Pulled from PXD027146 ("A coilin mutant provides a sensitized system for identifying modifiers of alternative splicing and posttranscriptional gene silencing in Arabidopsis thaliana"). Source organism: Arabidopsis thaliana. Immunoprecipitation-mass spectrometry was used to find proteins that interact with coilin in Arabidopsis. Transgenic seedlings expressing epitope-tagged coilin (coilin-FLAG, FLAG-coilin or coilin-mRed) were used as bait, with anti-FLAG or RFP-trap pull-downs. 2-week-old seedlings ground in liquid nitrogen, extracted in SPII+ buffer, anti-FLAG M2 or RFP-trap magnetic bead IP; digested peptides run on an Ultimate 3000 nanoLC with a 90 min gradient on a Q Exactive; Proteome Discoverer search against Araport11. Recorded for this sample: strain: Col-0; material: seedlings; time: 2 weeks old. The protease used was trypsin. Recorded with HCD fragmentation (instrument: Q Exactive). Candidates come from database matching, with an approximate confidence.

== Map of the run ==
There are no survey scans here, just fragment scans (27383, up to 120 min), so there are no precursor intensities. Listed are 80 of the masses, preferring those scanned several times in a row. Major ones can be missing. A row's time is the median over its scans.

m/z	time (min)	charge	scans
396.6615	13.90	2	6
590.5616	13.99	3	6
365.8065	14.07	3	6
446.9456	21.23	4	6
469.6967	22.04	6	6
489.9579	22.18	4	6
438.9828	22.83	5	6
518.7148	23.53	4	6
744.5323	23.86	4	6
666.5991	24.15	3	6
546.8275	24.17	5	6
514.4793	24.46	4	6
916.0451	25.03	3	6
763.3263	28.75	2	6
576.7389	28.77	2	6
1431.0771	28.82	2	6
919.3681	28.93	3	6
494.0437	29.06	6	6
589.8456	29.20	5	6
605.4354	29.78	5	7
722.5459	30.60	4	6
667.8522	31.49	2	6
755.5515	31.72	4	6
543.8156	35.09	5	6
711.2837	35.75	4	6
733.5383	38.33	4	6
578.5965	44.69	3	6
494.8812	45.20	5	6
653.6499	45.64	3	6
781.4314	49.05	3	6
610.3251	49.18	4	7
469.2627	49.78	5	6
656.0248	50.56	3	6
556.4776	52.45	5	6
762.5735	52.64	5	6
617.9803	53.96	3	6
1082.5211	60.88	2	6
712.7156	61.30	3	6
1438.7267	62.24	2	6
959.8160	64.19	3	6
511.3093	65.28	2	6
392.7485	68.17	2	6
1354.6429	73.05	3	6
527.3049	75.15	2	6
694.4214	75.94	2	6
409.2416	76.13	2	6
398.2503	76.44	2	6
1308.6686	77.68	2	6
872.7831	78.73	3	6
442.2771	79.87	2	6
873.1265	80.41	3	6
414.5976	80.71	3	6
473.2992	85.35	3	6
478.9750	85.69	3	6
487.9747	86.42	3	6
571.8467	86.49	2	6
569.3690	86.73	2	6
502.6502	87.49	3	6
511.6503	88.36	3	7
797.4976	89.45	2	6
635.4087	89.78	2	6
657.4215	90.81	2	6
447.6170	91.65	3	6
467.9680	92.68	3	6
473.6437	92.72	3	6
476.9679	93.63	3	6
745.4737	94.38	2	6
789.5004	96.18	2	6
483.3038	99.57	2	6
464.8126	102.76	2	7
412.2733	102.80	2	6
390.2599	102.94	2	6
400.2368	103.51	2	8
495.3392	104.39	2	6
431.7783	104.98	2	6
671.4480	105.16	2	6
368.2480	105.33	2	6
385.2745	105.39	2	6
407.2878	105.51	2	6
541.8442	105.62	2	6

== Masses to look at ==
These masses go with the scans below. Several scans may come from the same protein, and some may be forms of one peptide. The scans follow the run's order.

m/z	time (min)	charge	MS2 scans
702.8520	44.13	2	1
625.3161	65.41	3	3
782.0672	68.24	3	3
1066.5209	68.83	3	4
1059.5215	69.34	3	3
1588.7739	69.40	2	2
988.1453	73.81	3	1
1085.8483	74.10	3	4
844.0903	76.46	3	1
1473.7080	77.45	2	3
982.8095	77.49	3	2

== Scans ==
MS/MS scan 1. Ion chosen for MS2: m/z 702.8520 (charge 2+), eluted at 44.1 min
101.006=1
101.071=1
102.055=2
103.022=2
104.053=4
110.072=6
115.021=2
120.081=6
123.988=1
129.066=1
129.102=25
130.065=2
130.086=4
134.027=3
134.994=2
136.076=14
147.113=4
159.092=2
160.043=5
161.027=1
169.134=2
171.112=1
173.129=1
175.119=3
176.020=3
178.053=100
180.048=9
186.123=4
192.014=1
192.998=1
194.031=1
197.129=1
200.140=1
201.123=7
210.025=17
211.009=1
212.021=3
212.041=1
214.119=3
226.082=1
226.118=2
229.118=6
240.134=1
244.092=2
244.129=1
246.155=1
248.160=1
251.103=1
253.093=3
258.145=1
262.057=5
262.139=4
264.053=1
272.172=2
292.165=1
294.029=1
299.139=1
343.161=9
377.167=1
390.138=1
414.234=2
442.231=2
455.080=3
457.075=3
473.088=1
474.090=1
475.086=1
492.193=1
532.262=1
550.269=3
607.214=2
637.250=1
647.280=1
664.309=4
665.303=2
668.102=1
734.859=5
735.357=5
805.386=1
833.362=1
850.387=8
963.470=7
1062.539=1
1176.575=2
Shortlist:
1) VENVLWNGNMTK - almost certain, 99%
Protein: Coilin (COIL, Q8RWK8)
Fragment ions:
| m/z | ion |
|---|---|
| 102.06 | E immonium |
| 104.05 | M immonium |
| 129.10 | y1-H2O |
| 130.09 | y1-NH3 |
| 147.11 | y1 |
| 159.09 | W immonium |
| 201.12 | a2 |
| 229.12 | b2 |
| 248.16 | y2 |
| 343.16 | b3 |
| 414.23 | a4 |
| 442.23 | b4 |
| 550.27 | y5 |
| 647.28 | y6-NH3 |
| 664.31 | y6 |
| 833.36 | y7-NH3 |
| 850.39 | y7 |
| 963.47 | y8 |
| 1062.54 | y9 |
| 1176.58 | y10 |

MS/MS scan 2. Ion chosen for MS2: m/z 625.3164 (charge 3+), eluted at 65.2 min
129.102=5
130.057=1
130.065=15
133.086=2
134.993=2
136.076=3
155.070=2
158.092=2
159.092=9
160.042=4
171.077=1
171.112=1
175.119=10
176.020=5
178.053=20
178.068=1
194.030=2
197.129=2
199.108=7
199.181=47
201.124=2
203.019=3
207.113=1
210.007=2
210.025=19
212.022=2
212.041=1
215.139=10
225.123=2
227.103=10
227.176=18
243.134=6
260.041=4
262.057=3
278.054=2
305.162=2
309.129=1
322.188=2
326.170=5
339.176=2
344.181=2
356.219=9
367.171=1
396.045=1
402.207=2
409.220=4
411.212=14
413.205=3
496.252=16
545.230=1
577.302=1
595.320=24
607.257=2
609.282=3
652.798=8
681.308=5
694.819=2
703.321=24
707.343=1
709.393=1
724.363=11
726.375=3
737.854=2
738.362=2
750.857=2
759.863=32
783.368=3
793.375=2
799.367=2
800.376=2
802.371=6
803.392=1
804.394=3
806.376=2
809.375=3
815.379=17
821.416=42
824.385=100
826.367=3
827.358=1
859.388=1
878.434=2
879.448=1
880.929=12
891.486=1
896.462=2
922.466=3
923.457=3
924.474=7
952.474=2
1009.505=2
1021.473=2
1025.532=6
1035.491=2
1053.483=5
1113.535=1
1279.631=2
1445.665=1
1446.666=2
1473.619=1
Shortlist: no peptide assigned

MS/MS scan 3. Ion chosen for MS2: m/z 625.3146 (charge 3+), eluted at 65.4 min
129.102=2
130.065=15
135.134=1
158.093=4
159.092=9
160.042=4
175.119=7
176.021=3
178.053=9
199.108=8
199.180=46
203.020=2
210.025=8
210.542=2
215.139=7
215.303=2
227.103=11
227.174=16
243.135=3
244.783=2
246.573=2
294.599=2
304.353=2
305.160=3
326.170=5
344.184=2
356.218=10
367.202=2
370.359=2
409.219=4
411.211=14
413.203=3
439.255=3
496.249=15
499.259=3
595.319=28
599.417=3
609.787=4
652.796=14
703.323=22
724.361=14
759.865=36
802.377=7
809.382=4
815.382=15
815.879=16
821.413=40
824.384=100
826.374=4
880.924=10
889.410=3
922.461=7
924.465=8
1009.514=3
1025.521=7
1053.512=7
Shortlist: not identified

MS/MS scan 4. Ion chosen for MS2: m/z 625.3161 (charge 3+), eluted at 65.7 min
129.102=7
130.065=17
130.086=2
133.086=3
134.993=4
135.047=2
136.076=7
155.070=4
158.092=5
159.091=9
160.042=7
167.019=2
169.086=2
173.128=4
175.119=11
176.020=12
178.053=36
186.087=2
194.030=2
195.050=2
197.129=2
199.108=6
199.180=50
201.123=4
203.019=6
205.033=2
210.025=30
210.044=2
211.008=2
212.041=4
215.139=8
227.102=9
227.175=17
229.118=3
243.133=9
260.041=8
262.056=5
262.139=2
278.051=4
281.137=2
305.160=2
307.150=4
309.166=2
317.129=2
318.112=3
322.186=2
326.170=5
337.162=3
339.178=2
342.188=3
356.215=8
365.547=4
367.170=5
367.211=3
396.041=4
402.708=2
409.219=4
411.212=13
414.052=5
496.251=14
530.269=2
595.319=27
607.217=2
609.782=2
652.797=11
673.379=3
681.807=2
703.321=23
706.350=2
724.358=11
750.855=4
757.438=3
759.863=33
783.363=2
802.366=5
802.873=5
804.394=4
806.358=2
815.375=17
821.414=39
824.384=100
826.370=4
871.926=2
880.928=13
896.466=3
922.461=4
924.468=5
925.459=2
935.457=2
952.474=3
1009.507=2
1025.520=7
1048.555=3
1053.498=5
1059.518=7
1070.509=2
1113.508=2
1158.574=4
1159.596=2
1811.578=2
Shortlist: unknown

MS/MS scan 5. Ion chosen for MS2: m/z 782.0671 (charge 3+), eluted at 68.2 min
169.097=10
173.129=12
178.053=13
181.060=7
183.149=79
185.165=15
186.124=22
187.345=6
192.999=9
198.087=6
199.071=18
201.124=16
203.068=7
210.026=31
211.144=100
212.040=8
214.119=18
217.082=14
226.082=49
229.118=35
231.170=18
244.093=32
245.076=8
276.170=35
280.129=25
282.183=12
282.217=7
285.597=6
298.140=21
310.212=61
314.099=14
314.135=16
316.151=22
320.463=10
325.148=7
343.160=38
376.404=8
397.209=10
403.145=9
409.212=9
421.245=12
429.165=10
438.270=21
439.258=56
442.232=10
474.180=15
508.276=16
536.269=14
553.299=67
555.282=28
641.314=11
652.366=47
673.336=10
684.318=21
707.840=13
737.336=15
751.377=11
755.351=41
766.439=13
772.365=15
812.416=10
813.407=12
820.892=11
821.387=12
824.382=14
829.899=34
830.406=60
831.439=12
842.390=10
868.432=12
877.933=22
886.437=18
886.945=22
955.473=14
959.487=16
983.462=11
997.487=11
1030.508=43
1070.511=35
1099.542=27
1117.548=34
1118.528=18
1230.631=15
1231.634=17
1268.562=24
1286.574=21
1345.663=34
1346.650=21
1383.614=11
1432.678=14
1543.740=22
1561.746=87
Shortlist:
1) FKPLAGTDEASLDSEPLVENVL - almost certain, 99%
Protein: Coilin (COIL, Q8RWK8)
Fragment ions:
| m/z | ion |
|---|---|
| 231.17 | y2 |
| 276.17 | b2 |
| 282.18 | int. PLA |
| 298.14 | int. SLD-H2O |
| 310.21 | int. PLV |
| 314.14 | int. SEP |
| 316.15 | int. SLD |
| 325.15 | int. VEN-H2O |
| 343.16 | int. VEN |
| 403.15 | int. GTDE |
| 442.23 | int. VENV |
| 553.30 | int. PLVEN |
| 652.37 | int. PLVENV |
| 673.34 | b13^2 |
| 707.84 | b14-H2O^2 |
| 766.44 | y7-NH3 |
| 772.37 | b15-H2O^2 |
| 812.42 | b8-H2O |
| 813.41 | b8-NH3 |
| 820.89 | b16-H2O^2 |
| 821.39 | b16-NH3^2 |
| 829.90 | b16^2 |
| 830.41 | b16^2 M+1 |
| 877.93 | b17-NH3^2 |
| 886.44 | b17^2 |
| 886.95 | b17^2 M+1 |
| 959.49 | b9 |
| 1030.51 | b10 |
| 1099.54 | b11-H2O |
| 1117.55 | b11 |
| 1230.63 | b12 |
| 1231.63 | b12 M+1 |
| 1345.66 | b13 |
| 1432.68 | b14 |
| 1543.74 | b15-H2O |
| 1561.75 | b15 |

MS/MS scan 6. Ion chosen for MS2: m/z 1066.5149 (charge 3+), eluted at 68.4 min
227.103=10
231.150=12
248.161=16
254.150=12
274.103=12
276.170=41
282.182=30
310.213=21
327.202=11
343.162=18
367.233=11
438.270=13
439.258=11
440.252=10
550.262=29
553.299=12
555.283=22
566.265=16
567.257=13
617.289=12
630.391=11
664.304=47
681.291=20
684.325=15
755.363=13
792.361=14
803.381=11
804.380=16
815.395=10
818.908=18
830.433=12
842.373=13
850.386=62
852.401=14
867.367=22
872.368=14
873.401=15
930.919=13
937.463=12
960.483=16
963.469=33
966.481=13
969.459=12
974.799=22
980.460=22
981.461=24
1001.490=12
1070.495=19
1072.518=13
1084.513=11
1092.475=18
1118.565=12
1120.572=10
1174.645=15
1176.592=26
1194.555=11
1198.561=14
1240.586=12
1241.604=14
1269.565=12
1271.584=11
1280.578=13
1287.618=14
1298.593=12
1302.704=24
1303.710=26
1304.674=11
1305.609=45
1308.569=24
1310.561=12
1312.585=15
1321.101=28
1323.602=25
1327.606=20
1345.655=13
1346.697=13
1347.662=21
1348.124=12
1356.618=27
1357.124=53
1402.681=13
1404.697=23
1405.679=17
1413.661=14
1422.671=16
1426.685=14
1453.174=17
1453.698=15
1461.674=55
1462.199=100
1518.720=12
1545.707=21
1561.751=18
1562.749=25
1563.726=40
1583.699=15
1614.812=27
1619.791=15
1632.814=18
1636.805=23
Against scan 5, this peptide measures about 853.34 Da heavier. The peaks in common include scan 5's b2, b13 and b15.
Shortlist:
1) FKPLAGTDEASLDSEPLVENVLWNGNMTK plus a sodium ion in place of a proton (+21.982 Da), site not determined - highly likely, 90%
Protein: Coilin (COIL, Q8RWK8)
Fragment ions:
| m/z | ion |
|---|---|
| 248.16 | y2 |
| 274.10 | int. GTD |
| 276.17 | b2 |
| 282.18 | int. PLA |
| 310.21 | int. PLV |
| 327.20 | int. NVL |
| 440.25 | int. PLAGT |
| 550.26 | y5 |
| 664.30 | y6 |
| 818.91 | y14^2 |
| 830.43 | b8 |
| 850.39 | y7 |
| 963.47 | y8 |
| 974.80 | y27^3 |
| 1084.51 | y19^2 |
| 1176.59 | y10 |
| 1310.56 | y11-NH3 |
| 1312.59 | y24-NH3^2 |
| 1321.10 | y24^2 |
| 1327.61 | y11 |
| 1345.66 | b13 |
| 1348.12 | y25-NH3^2 |
| 1356.62 | y25^2 |
| 1357.12 | y25^2 M+1 |
| 1426.69 | y12 |
| 1453.17 | y27-NH3^2 |
| 1461.67 | y27^2 |
| 1561.75 | b15 |
| 1562.75 | b15 M+1 |
| 1619.79 | y14-NH3 |
| 1636.81 | y14 |

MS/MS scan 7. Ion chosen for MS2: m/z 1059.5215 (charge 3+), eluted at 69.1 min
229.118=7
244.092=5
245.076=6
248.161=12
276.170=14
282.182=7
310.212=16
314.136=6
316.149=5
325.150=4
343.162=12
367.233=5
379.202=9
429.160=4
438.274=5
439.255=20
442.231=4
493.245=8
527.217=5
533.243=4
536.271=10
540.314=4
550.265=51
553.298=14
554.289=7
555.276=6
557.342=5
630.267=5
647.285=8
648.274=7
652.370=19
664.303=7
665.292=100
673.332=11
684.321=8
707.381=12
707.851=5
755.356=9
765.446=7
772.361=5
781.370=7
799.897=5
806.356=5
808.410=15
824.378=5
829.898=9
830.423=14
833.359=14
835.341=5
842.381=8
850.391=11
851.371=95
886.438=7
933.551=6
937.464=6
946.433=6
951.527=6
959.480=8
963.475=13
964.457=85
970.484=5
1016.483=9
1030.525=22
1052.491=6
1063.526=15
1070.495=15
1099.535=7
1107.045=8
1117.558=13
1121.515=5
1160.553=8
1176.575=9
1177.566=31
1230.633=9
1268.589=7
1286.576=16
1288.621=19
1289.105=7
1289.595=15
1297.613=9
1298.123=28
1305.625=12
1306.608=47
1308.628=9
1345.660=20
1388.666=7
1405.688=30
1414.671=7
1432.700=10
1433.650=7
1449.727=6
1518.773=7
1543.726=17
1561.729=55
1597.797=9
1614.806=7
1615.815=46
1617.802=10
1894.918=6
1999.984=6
Relative to scan 6, the neutral mass is about 20.98 Da lighter. Recurring here: scan 6's b2, b13, b15, y2 and y5. Shifted by that mass, divided by the ion's charge: that scan's y11 to 1306.61, y12 to 1405.69, y14 to 1615.82, y14^2 to 808.41.
Shortlist:
1) FKPLAGTDEASLDSEPLVENVLWN[Deamidated]GNMTK - almost certain, 98%
Protein: Coilin (COIL, Q8RWK8)
Fragment ions:
| m/z | ion |
|---|---|
| 229.12 | int. LD |
| 244.09 | int. EN |
| 245.08 | int. DE |
| 248.16 | y2 |
| 276.17 | b2 |
| 282.18 | int. PLA |
| 310.21 | int. PLV |
| 314.14 | int. SEP |
| 316.15 | int. SLD |
| 325.15 | int. VEN-H2O |
| 343.16 | int. VEN |
| 379.20 | y3 |
| 429.16 | int. DSEP |
| 439.26 | int. EPLV |
| 442.23 | int. VENV |
| 493.25 | y4 |
| 533.24 | y5-NH3 |
| 540.31 | b5-NH3 |
| 550.27 | y5 |
| 553.30 | int. PLVEN |
| 555.28 | int. PLAGTD |
| 557.34 | b5 |
| 647.29 | y6-H2O |
| 648.27 | y6-NH3 |
| 652.37 | int. PLVENV |
| 665.29 | y6 |
| 673.33 | b13^2 |
| 707.85 | b14-H2O^2 |
| 772.36 | b15-H2O^2 |
| 781.37 | b15^2 |
| 799.90 | y14-NH3^2 |
| 808.41 | y14^2 |
| 829.90 | b16^2 |
| 833.36 | y7-H2O |
| 851.37 | y7 |
| 886.44 | b17^2 |
| 946.43 | y8-H2O |
| 959.48 | b9 |
| 964.46 | y8 |
| 1030.53 | b10 |
| 1063.53 | y9 |
| 1099.54 | b11-H2O |
| 1107.05 | b21^2 |
| 1117.56 | b11 |
| 1160.55 | y10-NH3 |
| 1177.57 | y10 |
| 1230.63 | b12 |
| 1289.60 | y11-NH3 |
| 1305.63 | b24-NH3^2 |
| 1306.61 | y11 |
| 1345.66 | b13 |
| 1388.67 | y12-NH3 |
| 1405.69 | y12 |
| 1414.67 | b14-H2O |
| 1432.70 | b14 |
| 1518.77 | y13 |
| 1543.73 | b15-H2O |
| 1561.73 | b15 |
| 1597.80 | y14-H2O |
| 1615.82 | y14 |
| 1999.98 | b19 |

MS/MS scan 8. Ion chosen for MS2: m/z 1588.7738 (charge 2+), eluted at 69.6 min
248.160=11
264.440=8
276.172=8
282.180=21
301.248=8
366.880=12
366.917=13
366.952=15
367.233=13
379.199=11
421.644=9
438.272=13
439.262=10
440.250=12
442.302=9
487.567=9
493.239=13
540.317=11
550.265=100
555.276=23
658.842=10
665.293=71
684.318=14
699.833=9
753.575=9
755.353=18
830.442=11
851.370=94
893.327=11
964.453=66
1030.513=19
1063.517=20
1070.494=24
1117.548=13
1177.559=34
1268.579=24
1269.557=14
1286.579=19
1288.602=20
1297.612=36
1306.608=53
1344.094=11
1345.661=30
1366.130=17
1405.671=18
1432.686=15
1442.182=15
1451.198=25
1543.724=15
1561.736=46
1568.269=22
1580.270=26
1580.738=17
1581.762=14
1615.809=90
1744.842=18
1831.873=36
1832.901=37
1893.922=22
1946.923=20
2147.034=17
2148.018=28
The same neutral mass as scan 7, at another charge and at about the same time. The peaks in common include that scan's y6, y7, y8, y9, y10, y11, y12 and y14.
Shortlist:
1) FKPLAGTDEASLDSEPLVENVLWN[Deamidated]GNMTK - almost certain, 99%
Protein: Coilin (COIL, Q8RWK8)
Fragment ions:
| m/z | ion |
|---|---|
| 248.16 | y2 |
| 276.17 | b2 |
| 282.18 | int. PLA |
| 379.20 | y3 |
| 440.25 | int. PLAGT |
| 493.24 | y4 |
| 540.32 | b5-NH3 |
| 550.27 | y5 |
| 555.28 | int. PLAGTD |
| 665.29 | y6 |
| 830.44 | b8 |
| 851.37 | y7 |
| 964.45 | y8 |
| 1030.51 | b10 |
| 1063.52 | y9 |
| 1117.55 | b11 |
| 1177.56 | y10 |
| 1288.60 | y11-H2O |
| 1306.61 | y11 |
| 1345.66 | b13 |
| 1405.67 | y12 |
| 1432.69 | b14 |
| 1442.18 | y27-H2O^2 |
| 1451.20 | y27^2 |
| 1543.72 | b15-H2O |
| 1561.74 | b15 |
| 1580.27 | precursor-NH3^2 |
| 1615.81 | y14 |
| 1744.84 | y15 |
| 1831.87 | y16 |
| 1946.92 | y17 |
| 2147.03 | y19 |

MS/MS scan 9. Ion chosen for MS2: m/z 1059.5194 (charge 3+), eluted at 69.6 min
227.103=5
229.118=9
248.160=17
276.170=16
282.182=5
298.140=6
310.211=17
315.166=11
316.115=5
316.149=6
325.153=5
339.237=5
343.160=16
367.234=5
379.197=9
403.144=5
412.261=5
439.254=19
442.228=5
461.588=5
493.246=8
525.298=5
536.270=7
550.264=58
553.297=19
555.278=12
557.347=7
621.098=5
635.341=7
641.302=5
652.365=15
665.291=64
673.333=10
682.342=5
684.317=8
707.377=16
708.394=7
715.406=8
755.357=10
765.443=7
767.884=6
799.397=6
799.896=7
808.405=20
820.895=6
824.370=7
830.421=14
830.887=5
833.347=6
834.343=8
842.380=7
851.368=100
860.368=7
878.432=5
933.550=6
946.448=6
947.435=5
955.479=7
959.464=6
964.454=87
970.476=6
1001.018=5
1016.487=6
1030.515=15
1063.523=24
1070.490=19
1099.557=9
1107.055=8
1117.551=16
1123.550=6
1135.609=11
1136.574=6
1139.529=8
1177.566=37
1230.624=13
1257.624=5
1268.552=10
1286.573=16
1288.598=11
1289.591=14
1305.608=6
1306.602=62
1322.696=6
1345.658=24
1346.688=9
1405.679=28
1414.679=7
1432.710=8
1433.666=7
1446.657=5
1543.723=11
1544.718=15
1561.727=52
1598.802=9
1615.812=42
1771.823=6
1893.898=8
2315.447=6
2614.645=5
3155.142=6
Same neutral mass as scan 8, at another charge and at about the same time. Recurring here: that scan's y6, y7, y8, y9, y10, y11, y12 and y14.
Shortlist:
1) FKPLAGTDEASLDSEPLVENVLWN[Deamidated]GNMTK - almost certain, 99%
Protein: Coilin (COIL, Q8RWK8)
Fragment ions:
| m/z | ion |
|---|---|
| 227.10 | int. EP |
| 229.12 | int. LD |
| 248.16 | y2 |
| 276.17 | b2 |
| 282.18 | int. PLA |
| 298.14 | int. SLD-H2O |
| 310.21 | int. PLV |
| 316.12 | int. DEA |
| 316.15 | int. SLD |
| 339.24 | int. KPL |
| 343.16 | int. VEN |
| 379.20 | y3 |
| 403.14 | int. GTDE |
| 439.25 | int. EPLV |
| 442.23 | int. VENV |
| 493.25 | y4 |
| 550.26 | y5 |
| 553.30 | int. PLVEN |
| 555.28 | int. PLAGTD |
| 557.35 | b5 |
| 652.37 | int. PLVENV |
| 665.29 | y6 |
| 673.33 | b13^2 |
| 715.41 | b7 |
| 799.40 | y14-H2O^2 |
| 799.90 | y14-NH3^2 |
| 808.41 | y14^2 |
| 820.90 | b16-H2O^2 |
| 833.35 | y7-H2O |
| 834.34 | y7-NH3 |
| 851.37 | y7 |
| 946.45 | y8-H2O |
| 947.44 | y8-NH3 |
| 959.46 | b9 |
| 964.45 | y8 |
| 1030.52 | b10 |
| 1063.52 | y9 |
| 1099.56 | b11-H2O |
| 1107.06 | b21^2 |
| 1117.55 | b11 |
| 1177.57 | y10 |
| 1230.62 | b12 |
| 1288.60 | y11-H2O |
| 1289.59 | y11-NH3 |
| 1306.60 | y11 |
| 1345.66 | b13 |
| 1405.68 | y12 |
| 1414.68 | b14-H2O |
| 1432.71 | b14 |
| 1543.72 | b15-H2O |
| 1544.72 | b15-NH3 |
| 1561.73 | b15 |
| 1598.80 | y14-NH3 |
| 1615.81 | y14 |

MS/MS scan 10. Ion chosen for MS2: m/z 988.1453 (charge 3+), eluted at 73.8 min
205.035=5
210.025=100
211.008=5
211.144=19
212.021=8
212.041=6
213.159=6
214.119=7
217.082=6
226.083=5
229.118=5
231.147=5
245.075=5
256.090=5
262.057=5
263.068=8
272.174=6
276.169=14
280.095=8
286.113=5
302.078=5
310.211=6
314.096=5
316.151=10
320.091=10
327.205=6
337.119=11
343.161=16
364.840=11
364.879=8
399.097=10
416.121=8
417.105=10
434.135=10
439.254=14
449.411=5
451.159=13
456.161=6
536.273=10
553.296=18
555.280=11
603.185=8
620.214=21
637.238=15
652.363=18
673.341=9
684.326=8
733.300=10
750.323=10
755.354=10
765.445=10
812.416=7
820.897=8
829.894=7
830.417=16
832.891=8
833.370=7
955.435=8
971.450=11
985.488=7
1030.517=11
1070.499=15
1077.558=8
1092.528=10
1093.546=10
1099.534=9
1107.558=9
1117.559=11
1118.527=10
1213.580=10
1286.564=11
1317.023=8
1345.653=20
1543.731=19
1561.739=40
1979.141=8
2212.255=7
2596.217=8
Compared with scan 5, the neutral mass is about 618.23 Da heavier. Recurring here: that scan's b2, b10, b11, b13, b13^2, b15 and b16^2.
Shortlist:
1) FKPLAGTDEASLDSEPLVENVLWNGNM[Oxidation] - highly likely, 90%
Protein: Coilin (COIL, Q8RWK8)
Fragment ions:
| m/z | ion |
|---|---|
| 263.07 | y2-NH3 |
| 276.17 | b2 |
| 280.10 | y2 |
| 286.11 | int. NGN |
| 310.21 | int. PLV |
| 316.15 | int. SLD |
| 320.09 | y3-NH3 |
| 337.12 | y3 |
| 343.16 | int. VEN |
| 434.14 | y4-NH3 |
| 439.25 | int. EPLV |
| 451.16 | y4 |
| 553.30 | int. PLVEN |
| 555.28 | int. PLAGTD |
| 620.21 | y5-NH3 |
| 637.24 | y5 |
| 652.36 | int. PLVENV |
| 673.34 | b13^2 |
| 733.30 | y6-NH3 |
| 750.32 | y6 |
| 812.42 | b8-H2O |
| 820.90 | b16-H2O^2 |
| 829.89 | b16^2 |
| 1030.52 | b10 |
| 1099.53 | b11-H2O |
| 1117.56 | b11 |
| 1345.65 | b13 |
| 1543.73 | b15-H2O |
| 1561.74 | b15 |

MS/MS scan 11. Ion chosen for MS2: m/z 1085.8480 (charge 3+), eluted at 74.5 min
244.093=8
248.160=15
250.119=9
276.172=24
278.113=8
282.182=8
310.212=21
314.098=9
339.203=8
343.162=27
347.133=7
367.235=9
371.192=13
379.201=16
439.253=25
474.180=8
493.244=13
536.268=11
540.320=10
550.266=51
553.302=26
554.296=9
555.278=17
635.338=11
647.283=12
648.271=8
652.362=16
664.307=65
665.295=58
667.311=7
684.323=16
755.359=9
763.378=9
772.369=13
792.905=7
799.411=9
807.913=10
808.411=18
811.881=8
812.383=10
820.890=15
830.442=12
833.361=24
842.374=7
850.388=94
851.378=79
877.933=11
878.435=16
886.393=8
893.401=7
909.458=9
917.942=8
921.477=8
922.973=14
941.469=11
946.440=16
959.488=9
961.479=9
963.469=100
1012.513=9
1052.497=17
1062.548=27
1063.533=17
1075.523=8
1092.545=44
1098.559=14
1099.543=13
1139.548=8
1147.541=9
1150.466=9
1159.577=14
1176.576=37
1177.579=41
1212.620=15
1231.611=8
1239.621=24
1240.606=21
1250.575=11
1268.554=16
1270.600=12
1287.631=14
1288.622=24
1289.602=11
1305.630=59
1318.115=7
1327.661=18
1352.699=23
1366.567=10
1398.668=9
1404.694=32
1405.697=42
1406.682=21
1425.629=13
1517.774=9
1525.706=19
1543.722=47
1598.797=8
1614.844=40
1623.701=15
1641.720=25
Compared with scan 6, this peptide measures about 58.00 Da heavier. The peaks in common include that scan's b2, b8, y2, y5, y6, y7, y8 and y10.
Shortlist:
1) FKPLAGTDEAS[Phospho]LDSEPLVENVLWNGNMTK - highly likely, 85%
2) something else - less likely, 15%
Protein: Coilin (COIL, Q8RWK8)
Fragment ions:
| m/z | ion |
|---|---|
| 244.09 | int. EN |
| 248.16 | y2 |
| 276.17 | b2 |
| 282.18 | int. PLA |
| 310.21 | int. PLV |
| 339.20 | int. PLAG |
| 343.16 | int. VEN |
| 379.20 | y3 |
| 439.25 | int. EPLV |
| 493.24 | y4 |
| 540.32 | b5-NH3 |
| 550.27 | y5 |
| 553.30 | int. PLVEN |
| 555.28 | int. PLAGTD |
| 647.28 | y6-NH3 |
| 652.36 | int. PLVENV |
| 664.31 | y6 |
| 772.37 | b15-H3PO4^2 |
| 799.41 | y14-NH3^2 |
| 807.91 | y14^2 |
| 808.41 | y14^2 M+1 |
| 820.89 | b16-H3PO4^2 |
| 830.44 | b8 |
| 833.36 | y7-NH3 |
| 850.39 | y7 |
| 941.47 | b9-H2O |
| 946.44 | y8-NH3 |
| 959.49 | b9 |
| 963.47 | y8 |
| 1012.51 | b10-H2O |
| 1062.55 | y9 |
| 1099.54 | b11-H3PO4 |
| 1176.58 | y10 |
| 1177.58 | y10 M+1 |
| 1212.62 | b12-H3PO4 |
| 1287.63 | y11-H2O |
| 1305.63 | y11 |
| 1327.66 | b13-H3PO4 |
| 1404.69 | y12 |
| 1405.70 | y12 M+1 |
| 1425.63 | b13 |
| 1517.77 | y13 |
| 1543.72 | b15-H3PO4 |
| 1614.84 | y14 |
| 1623.70 | b15-H2O |
| 1641.72 | b15 |

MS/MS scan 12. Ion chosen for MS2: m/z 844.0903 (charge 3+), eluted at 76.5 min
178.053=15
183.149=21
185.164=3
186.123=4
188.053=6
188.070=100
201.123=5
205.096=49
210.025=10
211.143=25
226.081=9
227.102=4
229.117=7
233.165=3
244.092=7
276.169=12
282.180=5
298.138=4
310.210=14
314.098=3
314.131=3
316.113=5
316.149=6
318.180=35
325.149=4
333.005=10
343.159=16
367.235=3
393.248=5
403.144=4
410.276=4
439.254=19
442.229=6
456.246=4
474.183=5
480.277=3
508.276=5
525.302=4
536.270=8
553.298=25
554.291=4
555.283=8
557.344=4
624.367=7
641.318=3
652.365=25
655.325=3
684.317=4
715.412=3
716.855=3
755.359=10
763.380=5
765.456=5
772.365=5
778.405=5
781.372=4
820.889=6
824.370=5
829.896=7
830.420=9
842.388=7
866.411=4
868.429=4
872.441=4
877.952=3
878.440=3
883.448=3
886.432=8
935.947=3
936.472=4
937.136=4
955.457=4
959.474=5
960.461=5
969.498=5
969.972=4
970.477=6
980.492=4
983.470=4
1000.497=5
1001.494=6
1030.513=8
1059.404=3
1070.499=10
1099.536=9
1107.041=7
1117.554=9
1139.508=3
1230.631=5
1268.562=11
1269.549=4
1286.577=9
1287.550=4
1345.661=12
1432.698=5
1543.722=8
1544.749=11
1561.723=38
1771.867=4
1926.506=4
Relative to scan 5, this peptide measures about 186.07 Da heavier. Recurring here: scan 5's b10, b11, b12, b13, b14, b15, b16^2 and b17^2.
Shortlist:
1) FKPLAGTDEASLDSEPLVENVLW - almost certain, 99%
Protein: Coilin (COIL, Q8RWK8)
Fragment ions:
| m/z | ion |
|---|---|
| 205.10 | y1 |
| 276.17 | b2 |
| 282.18 | int. PLA |
| 298.14 | int. SLD-H2O |
| 310.21 | int. PLV |
| 314.13 | int. SEP |
| 316.11 | int. DEA |
| 316.15 | int. SLD |
| 318.18 | y2 |
| 325.15 | int. VEN-H2O |
| 343.16 | int. VEN |
| 403.14 | int. GTDE |
| 410.28 | int. KPLA |
| 439.25 | int. EPLV |
| 442.23 | int. VENV |
| 456.25 | int. LVEN |
| 553.30 | int. PLVEN |
| 557.34 | b5 |
| 652.37 | int. PLVENV |
| 715.41 | b7 |
| 716.86 | b14^2 |
| 772.37 | b15-H2O^2 |
| 781.37 | b15^2 |
| 820.89 | b16-H2O^2 |
| 829.90 | b16^2 |
| 886.43 | b17^2 |
| 959.47 | b9 |
| 1000.50 | b19^2 |
| 1030.51 | b10 |
| 1099.54 | b11-H2O |
| 1107.04 | b21^2 |
| 1117.55 | b11 |
| 1230.63 | b12 |
| 1345.66 | b13 |
| 1432.70 | b14 |
| 1543.72 | b15-H2O |
| 1561.72 | b15 |
| 1771.87 | b17 |

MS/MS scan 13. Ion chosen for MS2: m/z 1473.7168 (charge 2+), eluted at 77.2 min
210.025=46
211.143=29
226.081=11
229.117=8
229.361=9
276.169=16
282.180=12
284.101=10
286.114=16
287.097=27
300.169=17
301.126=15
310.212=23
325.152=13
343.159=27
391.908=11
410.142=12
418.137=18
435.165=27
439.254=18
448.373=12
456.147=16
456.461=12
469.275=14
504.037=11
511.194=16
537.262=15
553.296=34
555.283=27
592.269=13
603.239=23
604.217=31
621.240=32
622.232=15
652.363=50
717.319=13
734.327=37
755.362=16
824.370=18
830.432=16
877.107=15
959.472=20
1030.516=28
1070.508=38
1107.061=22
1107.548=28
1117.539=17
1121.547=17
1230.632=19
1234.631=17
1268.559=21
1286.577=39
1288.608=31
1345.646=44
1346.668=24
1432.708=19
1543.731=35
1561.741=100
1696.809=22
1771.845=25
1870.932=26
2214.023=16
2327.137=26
Against scan 10, the neutral mass is about 16.00 Da lighter. Recurring here: that scan's b2, b10, b11, b13 and b15. Moved by the same mass: that scan's y4 to 435.17, y5 to 621.24, y6 to 734.33.
Shortlist:
1) FKPLAGTDEASLDSEPLVENVLWNGNM - almost certain, 99%
Protein: Coilin (COIL, Q8RWK8)
Fragment ions:
| m/z | ion |
|---|---|
| 276.17 | b2 |
| 282.18 | int. PLA |
| 286.11 | int. NGN |
| 310.21 | int. PLV |
| 325.15 | int. VEN-H2O |
| 343.16 | int. VEN |
| 418.14 | y4-NH3 |
| 435.17 | y4 |
| 439.25 | int. EPLV |
| 469.28 | b4-NH3 |
| 553.30 | int. PLVEN |
| 604.22 | y5-NH3 |
| 621.24 | y5 |
| 652.36 | int. PLVENV |
| 734.33 | y6 |
| 830.43 | b8 |
| 959.47 | b9 |
| 1030.52 | b10 |
| 1107.06 | b21^2 |
| 1117.54 | b11 |
| 1230.63 | b12 |
| 1345.65 | b13 |
| 1432.71 | b14 |
| 1543.73 | b15-H2O |
| 1561.74 | b15 |
| 1771.85 | b17 |
| 1870.93 | b18 |
| 2214.02 | y20-H2O |

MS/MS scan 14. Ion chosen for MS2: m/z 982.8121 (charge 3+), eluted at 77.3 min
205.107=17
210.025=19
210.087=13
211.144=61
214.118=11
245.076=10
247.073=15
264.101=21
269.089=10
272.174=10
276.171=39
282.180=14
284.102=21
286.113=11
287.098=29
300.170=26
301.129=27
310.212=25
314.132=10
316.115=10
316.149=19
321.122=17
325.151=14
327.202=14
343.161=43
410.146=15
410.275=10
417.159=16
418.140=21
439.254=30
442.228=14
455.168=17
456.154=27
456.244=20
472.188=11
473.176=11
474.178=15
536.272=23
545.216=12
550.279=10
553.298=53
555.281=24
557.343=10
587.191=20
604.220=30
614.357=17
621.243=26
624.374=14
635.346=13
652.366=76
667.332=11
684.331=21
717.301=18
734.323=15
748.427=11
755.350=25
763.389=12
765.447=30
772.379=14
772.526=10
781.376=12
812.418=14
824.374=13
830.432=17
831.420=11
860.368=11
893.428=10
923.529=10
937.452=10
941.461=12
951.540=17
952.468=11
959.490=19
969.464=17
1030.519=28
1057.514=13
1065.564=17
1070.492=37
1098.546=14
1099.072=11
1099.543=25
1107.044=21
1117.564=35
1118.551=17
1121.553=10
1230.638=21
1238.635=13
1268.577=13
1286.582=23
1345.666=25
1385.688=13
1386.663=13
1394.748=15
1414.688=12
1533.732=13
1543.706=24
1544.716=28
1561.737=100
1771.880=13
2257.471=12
Same neutral mass as scan 13, at another charge and at about the same time. Shared peaks include scan 13's b11, b12, b13, b15, b17, b21^2, y5 and y6.
Shortlist:
1) FKPLAGTDEASLDSEPLVENVLWNGNM - almost certain, 99%
Protein: Coilin (COIL, Q8RWK8)
Fragment ions:
| m/z | ion |
|---|---|
| 247.07 | y2-NH3 |
| 264.10 | y2 |
| 276.17 | b2 |
| 282.18 | int. PLA |
| 286.11 | int. NGN |
| 310.21 | int. PLV |
| 314.13 | int. SEP |
| 316.12 | int. DEA |
| 316.15 | int. SLD |
| 321.12 | y3 |
| 325.15 | int. VEN-H2O |
| 327.20 | int. NVL |
| 343.16 | int. VEN |
| 410.28 | int. KPLA |
| 417.16 | int. TDEA |
| 418.14 | y4-NH3 |
| 439.25 | int. EPLV |
| 442.23 | int. VENV |
| 456.24 | int. LVEN |
| 550.28 | b11-H2O^2 |
| 553.30 | int. PLVEN |
| 557.34 | b5 |
| 604.22 | y5-NH3 |
| 614.36 | b6 |
| 621.24 | y5 |
| 652.37 | int. PLVENV |
| 717.30 | y6-NH3 |
| 734.32 | y6 |
| 772.38 | b15-H2O^2 |
| 781.38 | b15^2 |
| 812.42 | b8-H2O |
| 830.43 | b8 |
| 941.46 | b9-H2O |
| 959.49 | b9 |
| 1030.52 | b10 |
| 1057.51 | b20^2 |
| 1098.55 | b21-NH3^2 |
| 1099.54 | b11-H2O |
| 1107.04 | b21^2 |
| 1117.56 | b11 |
| 1230.64 | b12 |
| 1345.67 | b13 |
| 1385.69 | y12 |
| 1414.69 | b14-H2O |
| 1533.73 | a15 |
| 1543.71 | b15-H2O |
| 1544.72 | b15-NH3 |
| 1561.74 | b15 |
| 1771.88 | b17 |

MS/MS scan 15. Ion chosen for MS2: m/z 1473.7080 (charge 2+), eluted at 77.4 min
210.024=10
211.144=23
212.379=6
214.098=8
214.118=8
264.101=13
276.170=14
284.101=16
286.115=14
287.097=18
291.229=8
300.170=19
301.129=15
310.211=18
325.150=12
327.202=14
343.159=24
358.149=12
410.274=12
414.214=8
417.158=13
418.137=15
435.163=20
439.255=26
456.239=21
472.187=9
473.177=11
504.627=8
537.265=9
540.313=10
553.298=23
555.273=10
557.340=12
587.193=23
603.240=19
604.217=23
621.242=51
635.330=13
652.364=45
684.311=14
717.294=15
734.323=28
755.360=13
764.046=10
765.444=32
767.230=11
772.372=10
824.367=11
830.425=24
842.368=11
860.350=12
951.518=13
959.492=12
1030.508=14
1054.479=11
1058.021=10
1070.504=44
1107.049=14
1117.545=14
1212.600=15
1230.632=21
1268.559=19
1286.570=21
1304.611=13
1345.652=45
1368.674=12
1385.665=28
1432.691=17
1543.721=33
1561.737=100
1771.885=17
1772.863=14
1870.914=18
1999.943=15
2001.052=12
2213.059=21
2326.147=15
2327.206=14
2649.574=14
Same neutral mass as scan 14, in a different charge state and at about the same time. The peaks in common include scan 14's b13, b15, b17, b21^2, y2, y5, y6 and y12.
Shortlist:
1) FKPLAGTDEASLDSEPLVENVLWNGNM - almost certain, 99%
Protein: Coilin (COIL, Q8RWK8)
Fragment ions:
| m/z | ion |
|---|---|
| 211.14 | int. PL |
| 214.12 | int. NV |
| 264.10 | y2 |
| 276.17 | b2 |
| 286.12 | int. NGN |
| 300.17 | int. LW |
| 301.13 | int. WN |
| 310.21 | int. PLV |
| 325.15 | int. VEN-H2O |
| 327.20 | int. NVL |
| 343.16 | int. VEN |
| 358.15 | int. WNG |
| 410.27 | int. KPLA |
| 414.21 | int. LWN |
| 417.16 | int. TDEA |
| 418.14 | y4-NH3 |
| 435.16 | y4 |
| 439.26 | int. EPLV |
| 456.24 | int. LVEN |
| 472.19 | int. WNGN |
| 540.31 | b5-NH3 |
| 553.30 | int. PLVEN |
| 555.27 | int. PLAGTD |
| 557.34 | b5 |
| 604.22 | y5-NH3 |
| 621.24 | y5 |
| 652.36 | int. PLVENV |
| 717.29 | y6-NH3 |
| 734.32 | y6 |
| 772.37 | b15-H2O^2 |
| 830.43 | b8 |
| 959.49 | b9 |
| 1030.51 | b10 |
| 1107.05 | b21^2 |
| 1117.55 | b11 |
| 1212.60 | b12-H2O |
| 1230.63 | b12 |
| 1345.65 | b13 |
| 1368.67 | y12-NH3 |
| 1385.67 | y12 |
| 1432.69 | b14 |
| 1543.72 | b15-H2O |
| 1561.74 | b15 |
| 1771.89 | b17 |
| 1870.91 | b18 |
| 1999.94 | b19 |
| 2213.06 | b21 |
| 2326.15 | b22 |

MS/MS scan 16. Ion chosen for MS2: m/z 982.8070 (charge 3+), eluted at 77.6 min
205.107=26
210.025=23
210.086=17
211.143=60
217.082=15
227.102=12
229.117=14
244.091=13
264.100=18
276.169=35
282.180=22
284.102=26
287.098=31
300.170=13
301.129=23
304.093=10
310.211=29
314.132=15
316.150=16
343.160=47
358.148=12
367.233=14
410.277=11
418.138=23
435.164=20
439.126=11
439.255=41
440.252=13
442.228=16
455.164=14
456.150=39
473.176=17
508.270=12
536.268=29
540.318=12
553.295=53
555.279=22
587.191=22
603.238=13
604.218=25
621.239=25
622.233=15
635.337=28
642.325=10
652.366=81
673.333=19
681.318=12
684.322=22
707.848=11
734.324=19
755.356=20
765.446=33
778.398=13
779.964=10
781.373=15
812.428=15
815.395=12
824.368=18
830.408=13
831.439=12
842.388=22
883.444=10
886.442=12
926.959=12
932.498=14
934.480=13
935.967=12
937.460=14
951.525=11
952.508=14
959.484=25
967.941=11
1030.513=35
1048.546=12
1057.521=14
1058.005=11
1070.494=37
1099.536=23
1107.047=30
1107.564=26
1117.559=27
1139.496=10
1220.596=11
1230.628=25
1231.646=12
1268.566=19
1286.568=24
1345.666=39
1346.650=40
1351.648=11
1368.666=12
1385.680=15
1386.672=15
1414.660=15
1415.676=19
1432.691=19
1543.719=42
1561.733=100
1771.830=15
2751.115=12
The same neutral mass as scan 15, at another charge and at about the same time. The peaks in common include scan 15's b14, b15, b21^2, y2, y4, y5, y6 and y12.
Shortlist:
1) FKPLAGTDEASLDSEPLVENVLWNGNM - almost certain, 99%
Protein: Coilin (COIL, Q8RWK8)
Fragment ions:
| m/z | ion |
|---|---|
| 264.10 | y2 |
| 276.17 | b2 |
| 282.18 | int. PLA |
| 304.09 | y3-NH3 |
| 310.21 | int. PLV |
| 314.13 | int. SEP |
| 316.15 | int. SLD |
| 343.16 | int. VEN |
| 358.15 | int. WNG |
| 410.28 | int. KPLA |
| 418.14 | y4-NH3 |
| 435.16 | y4 |
| 439.26 | int. EPLV |
| 440.25 | int. PLAGT |
| 442.23 | int. VENV |
| 540.32 | b5-NH3 |
| 553.30 | int. PLVEN |
| 555.28 | int. PLAGTD |
| 604.22 | y5-NH3 |
| 621.24 | y5 |
| 652.37 | int. PLVENV |
| 673.33 | b13^2 |
| 707.85 | b14-H2O^2 |
| 734.32 | y6 |
| 781.37 | b15^2 |
| 812.43 | b8-H2O |
| 886.44 | b17^2 |
| 926.96 | b18-H2O^2 |
| 935.97 | b18^2 |
| 959.48 | b9 |
| 1030.51 | b10 |
| 1057.52 | b20^2 |
| 1099.54 | b11-H2O |
| 1107.05 | b21^2 |
| 1117.56 | b11 |
| 1230.63 | b12 |
| 1345.67 | b13 |
| 1368.67 | y12-NH3 |
| 1385.68 | y12 |
| 1386.67 | y12 M+1 |
| 1414.66 | b14-H2O |
| 1415.68 | b14-NH3 |
| 1432.69 | b14 |
| 1543.72 | b15-H2O |
| 1561.73 | b15 |

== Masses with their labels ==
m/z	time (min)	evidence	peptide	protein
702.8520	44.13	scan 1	VENVLWNGNMTK	COIL
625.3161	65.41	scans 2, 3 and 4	not assigned	-
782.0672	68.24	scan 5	FKPLAGTDEASLDSEPLVENVL	COIL
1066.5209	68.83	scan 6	FKPLAGTDEASLDSEPLVENVLWNGNMTK with a sodium ion in place of a proton (+21.982 Da) (unlocalised)	COIL
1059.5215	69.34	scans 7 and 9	FKPLAGTDEASLDSEPLVENVLWN[Deamidated]GNMTK	COIL
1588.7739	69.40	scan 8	FKPLAGTDEASLDSEPLVENVLWN[Deamidated]GNMTK	COIL
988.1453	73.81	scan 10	FKPLAGTDEASLDSEPLVENVLWNGNM[Oxidation]	COIL
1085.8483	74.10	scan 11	FKPLAGTDEAS[Phospho]LDSEPLVENVLWNGNMTK	COIL
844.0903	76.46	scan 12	FKPLAGTDEASLDSEPLVENVLW	COIL
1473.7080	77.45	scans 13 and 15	FKPLAGTDEASLDSEPLVENVLWNGNM	COIL
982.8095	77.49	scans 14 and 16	FKPLAGTDEASLDSEPLVENVLWNGNM	COIL

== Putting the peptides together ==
- Scans 1, 5, 6, 7, 8, 9, 10, 11, 12, 13, 14, 15 and 16: 5 peptides of Coilin (COIL, Q8RWK8). These scans cover residues 340-368 of its 608 residues.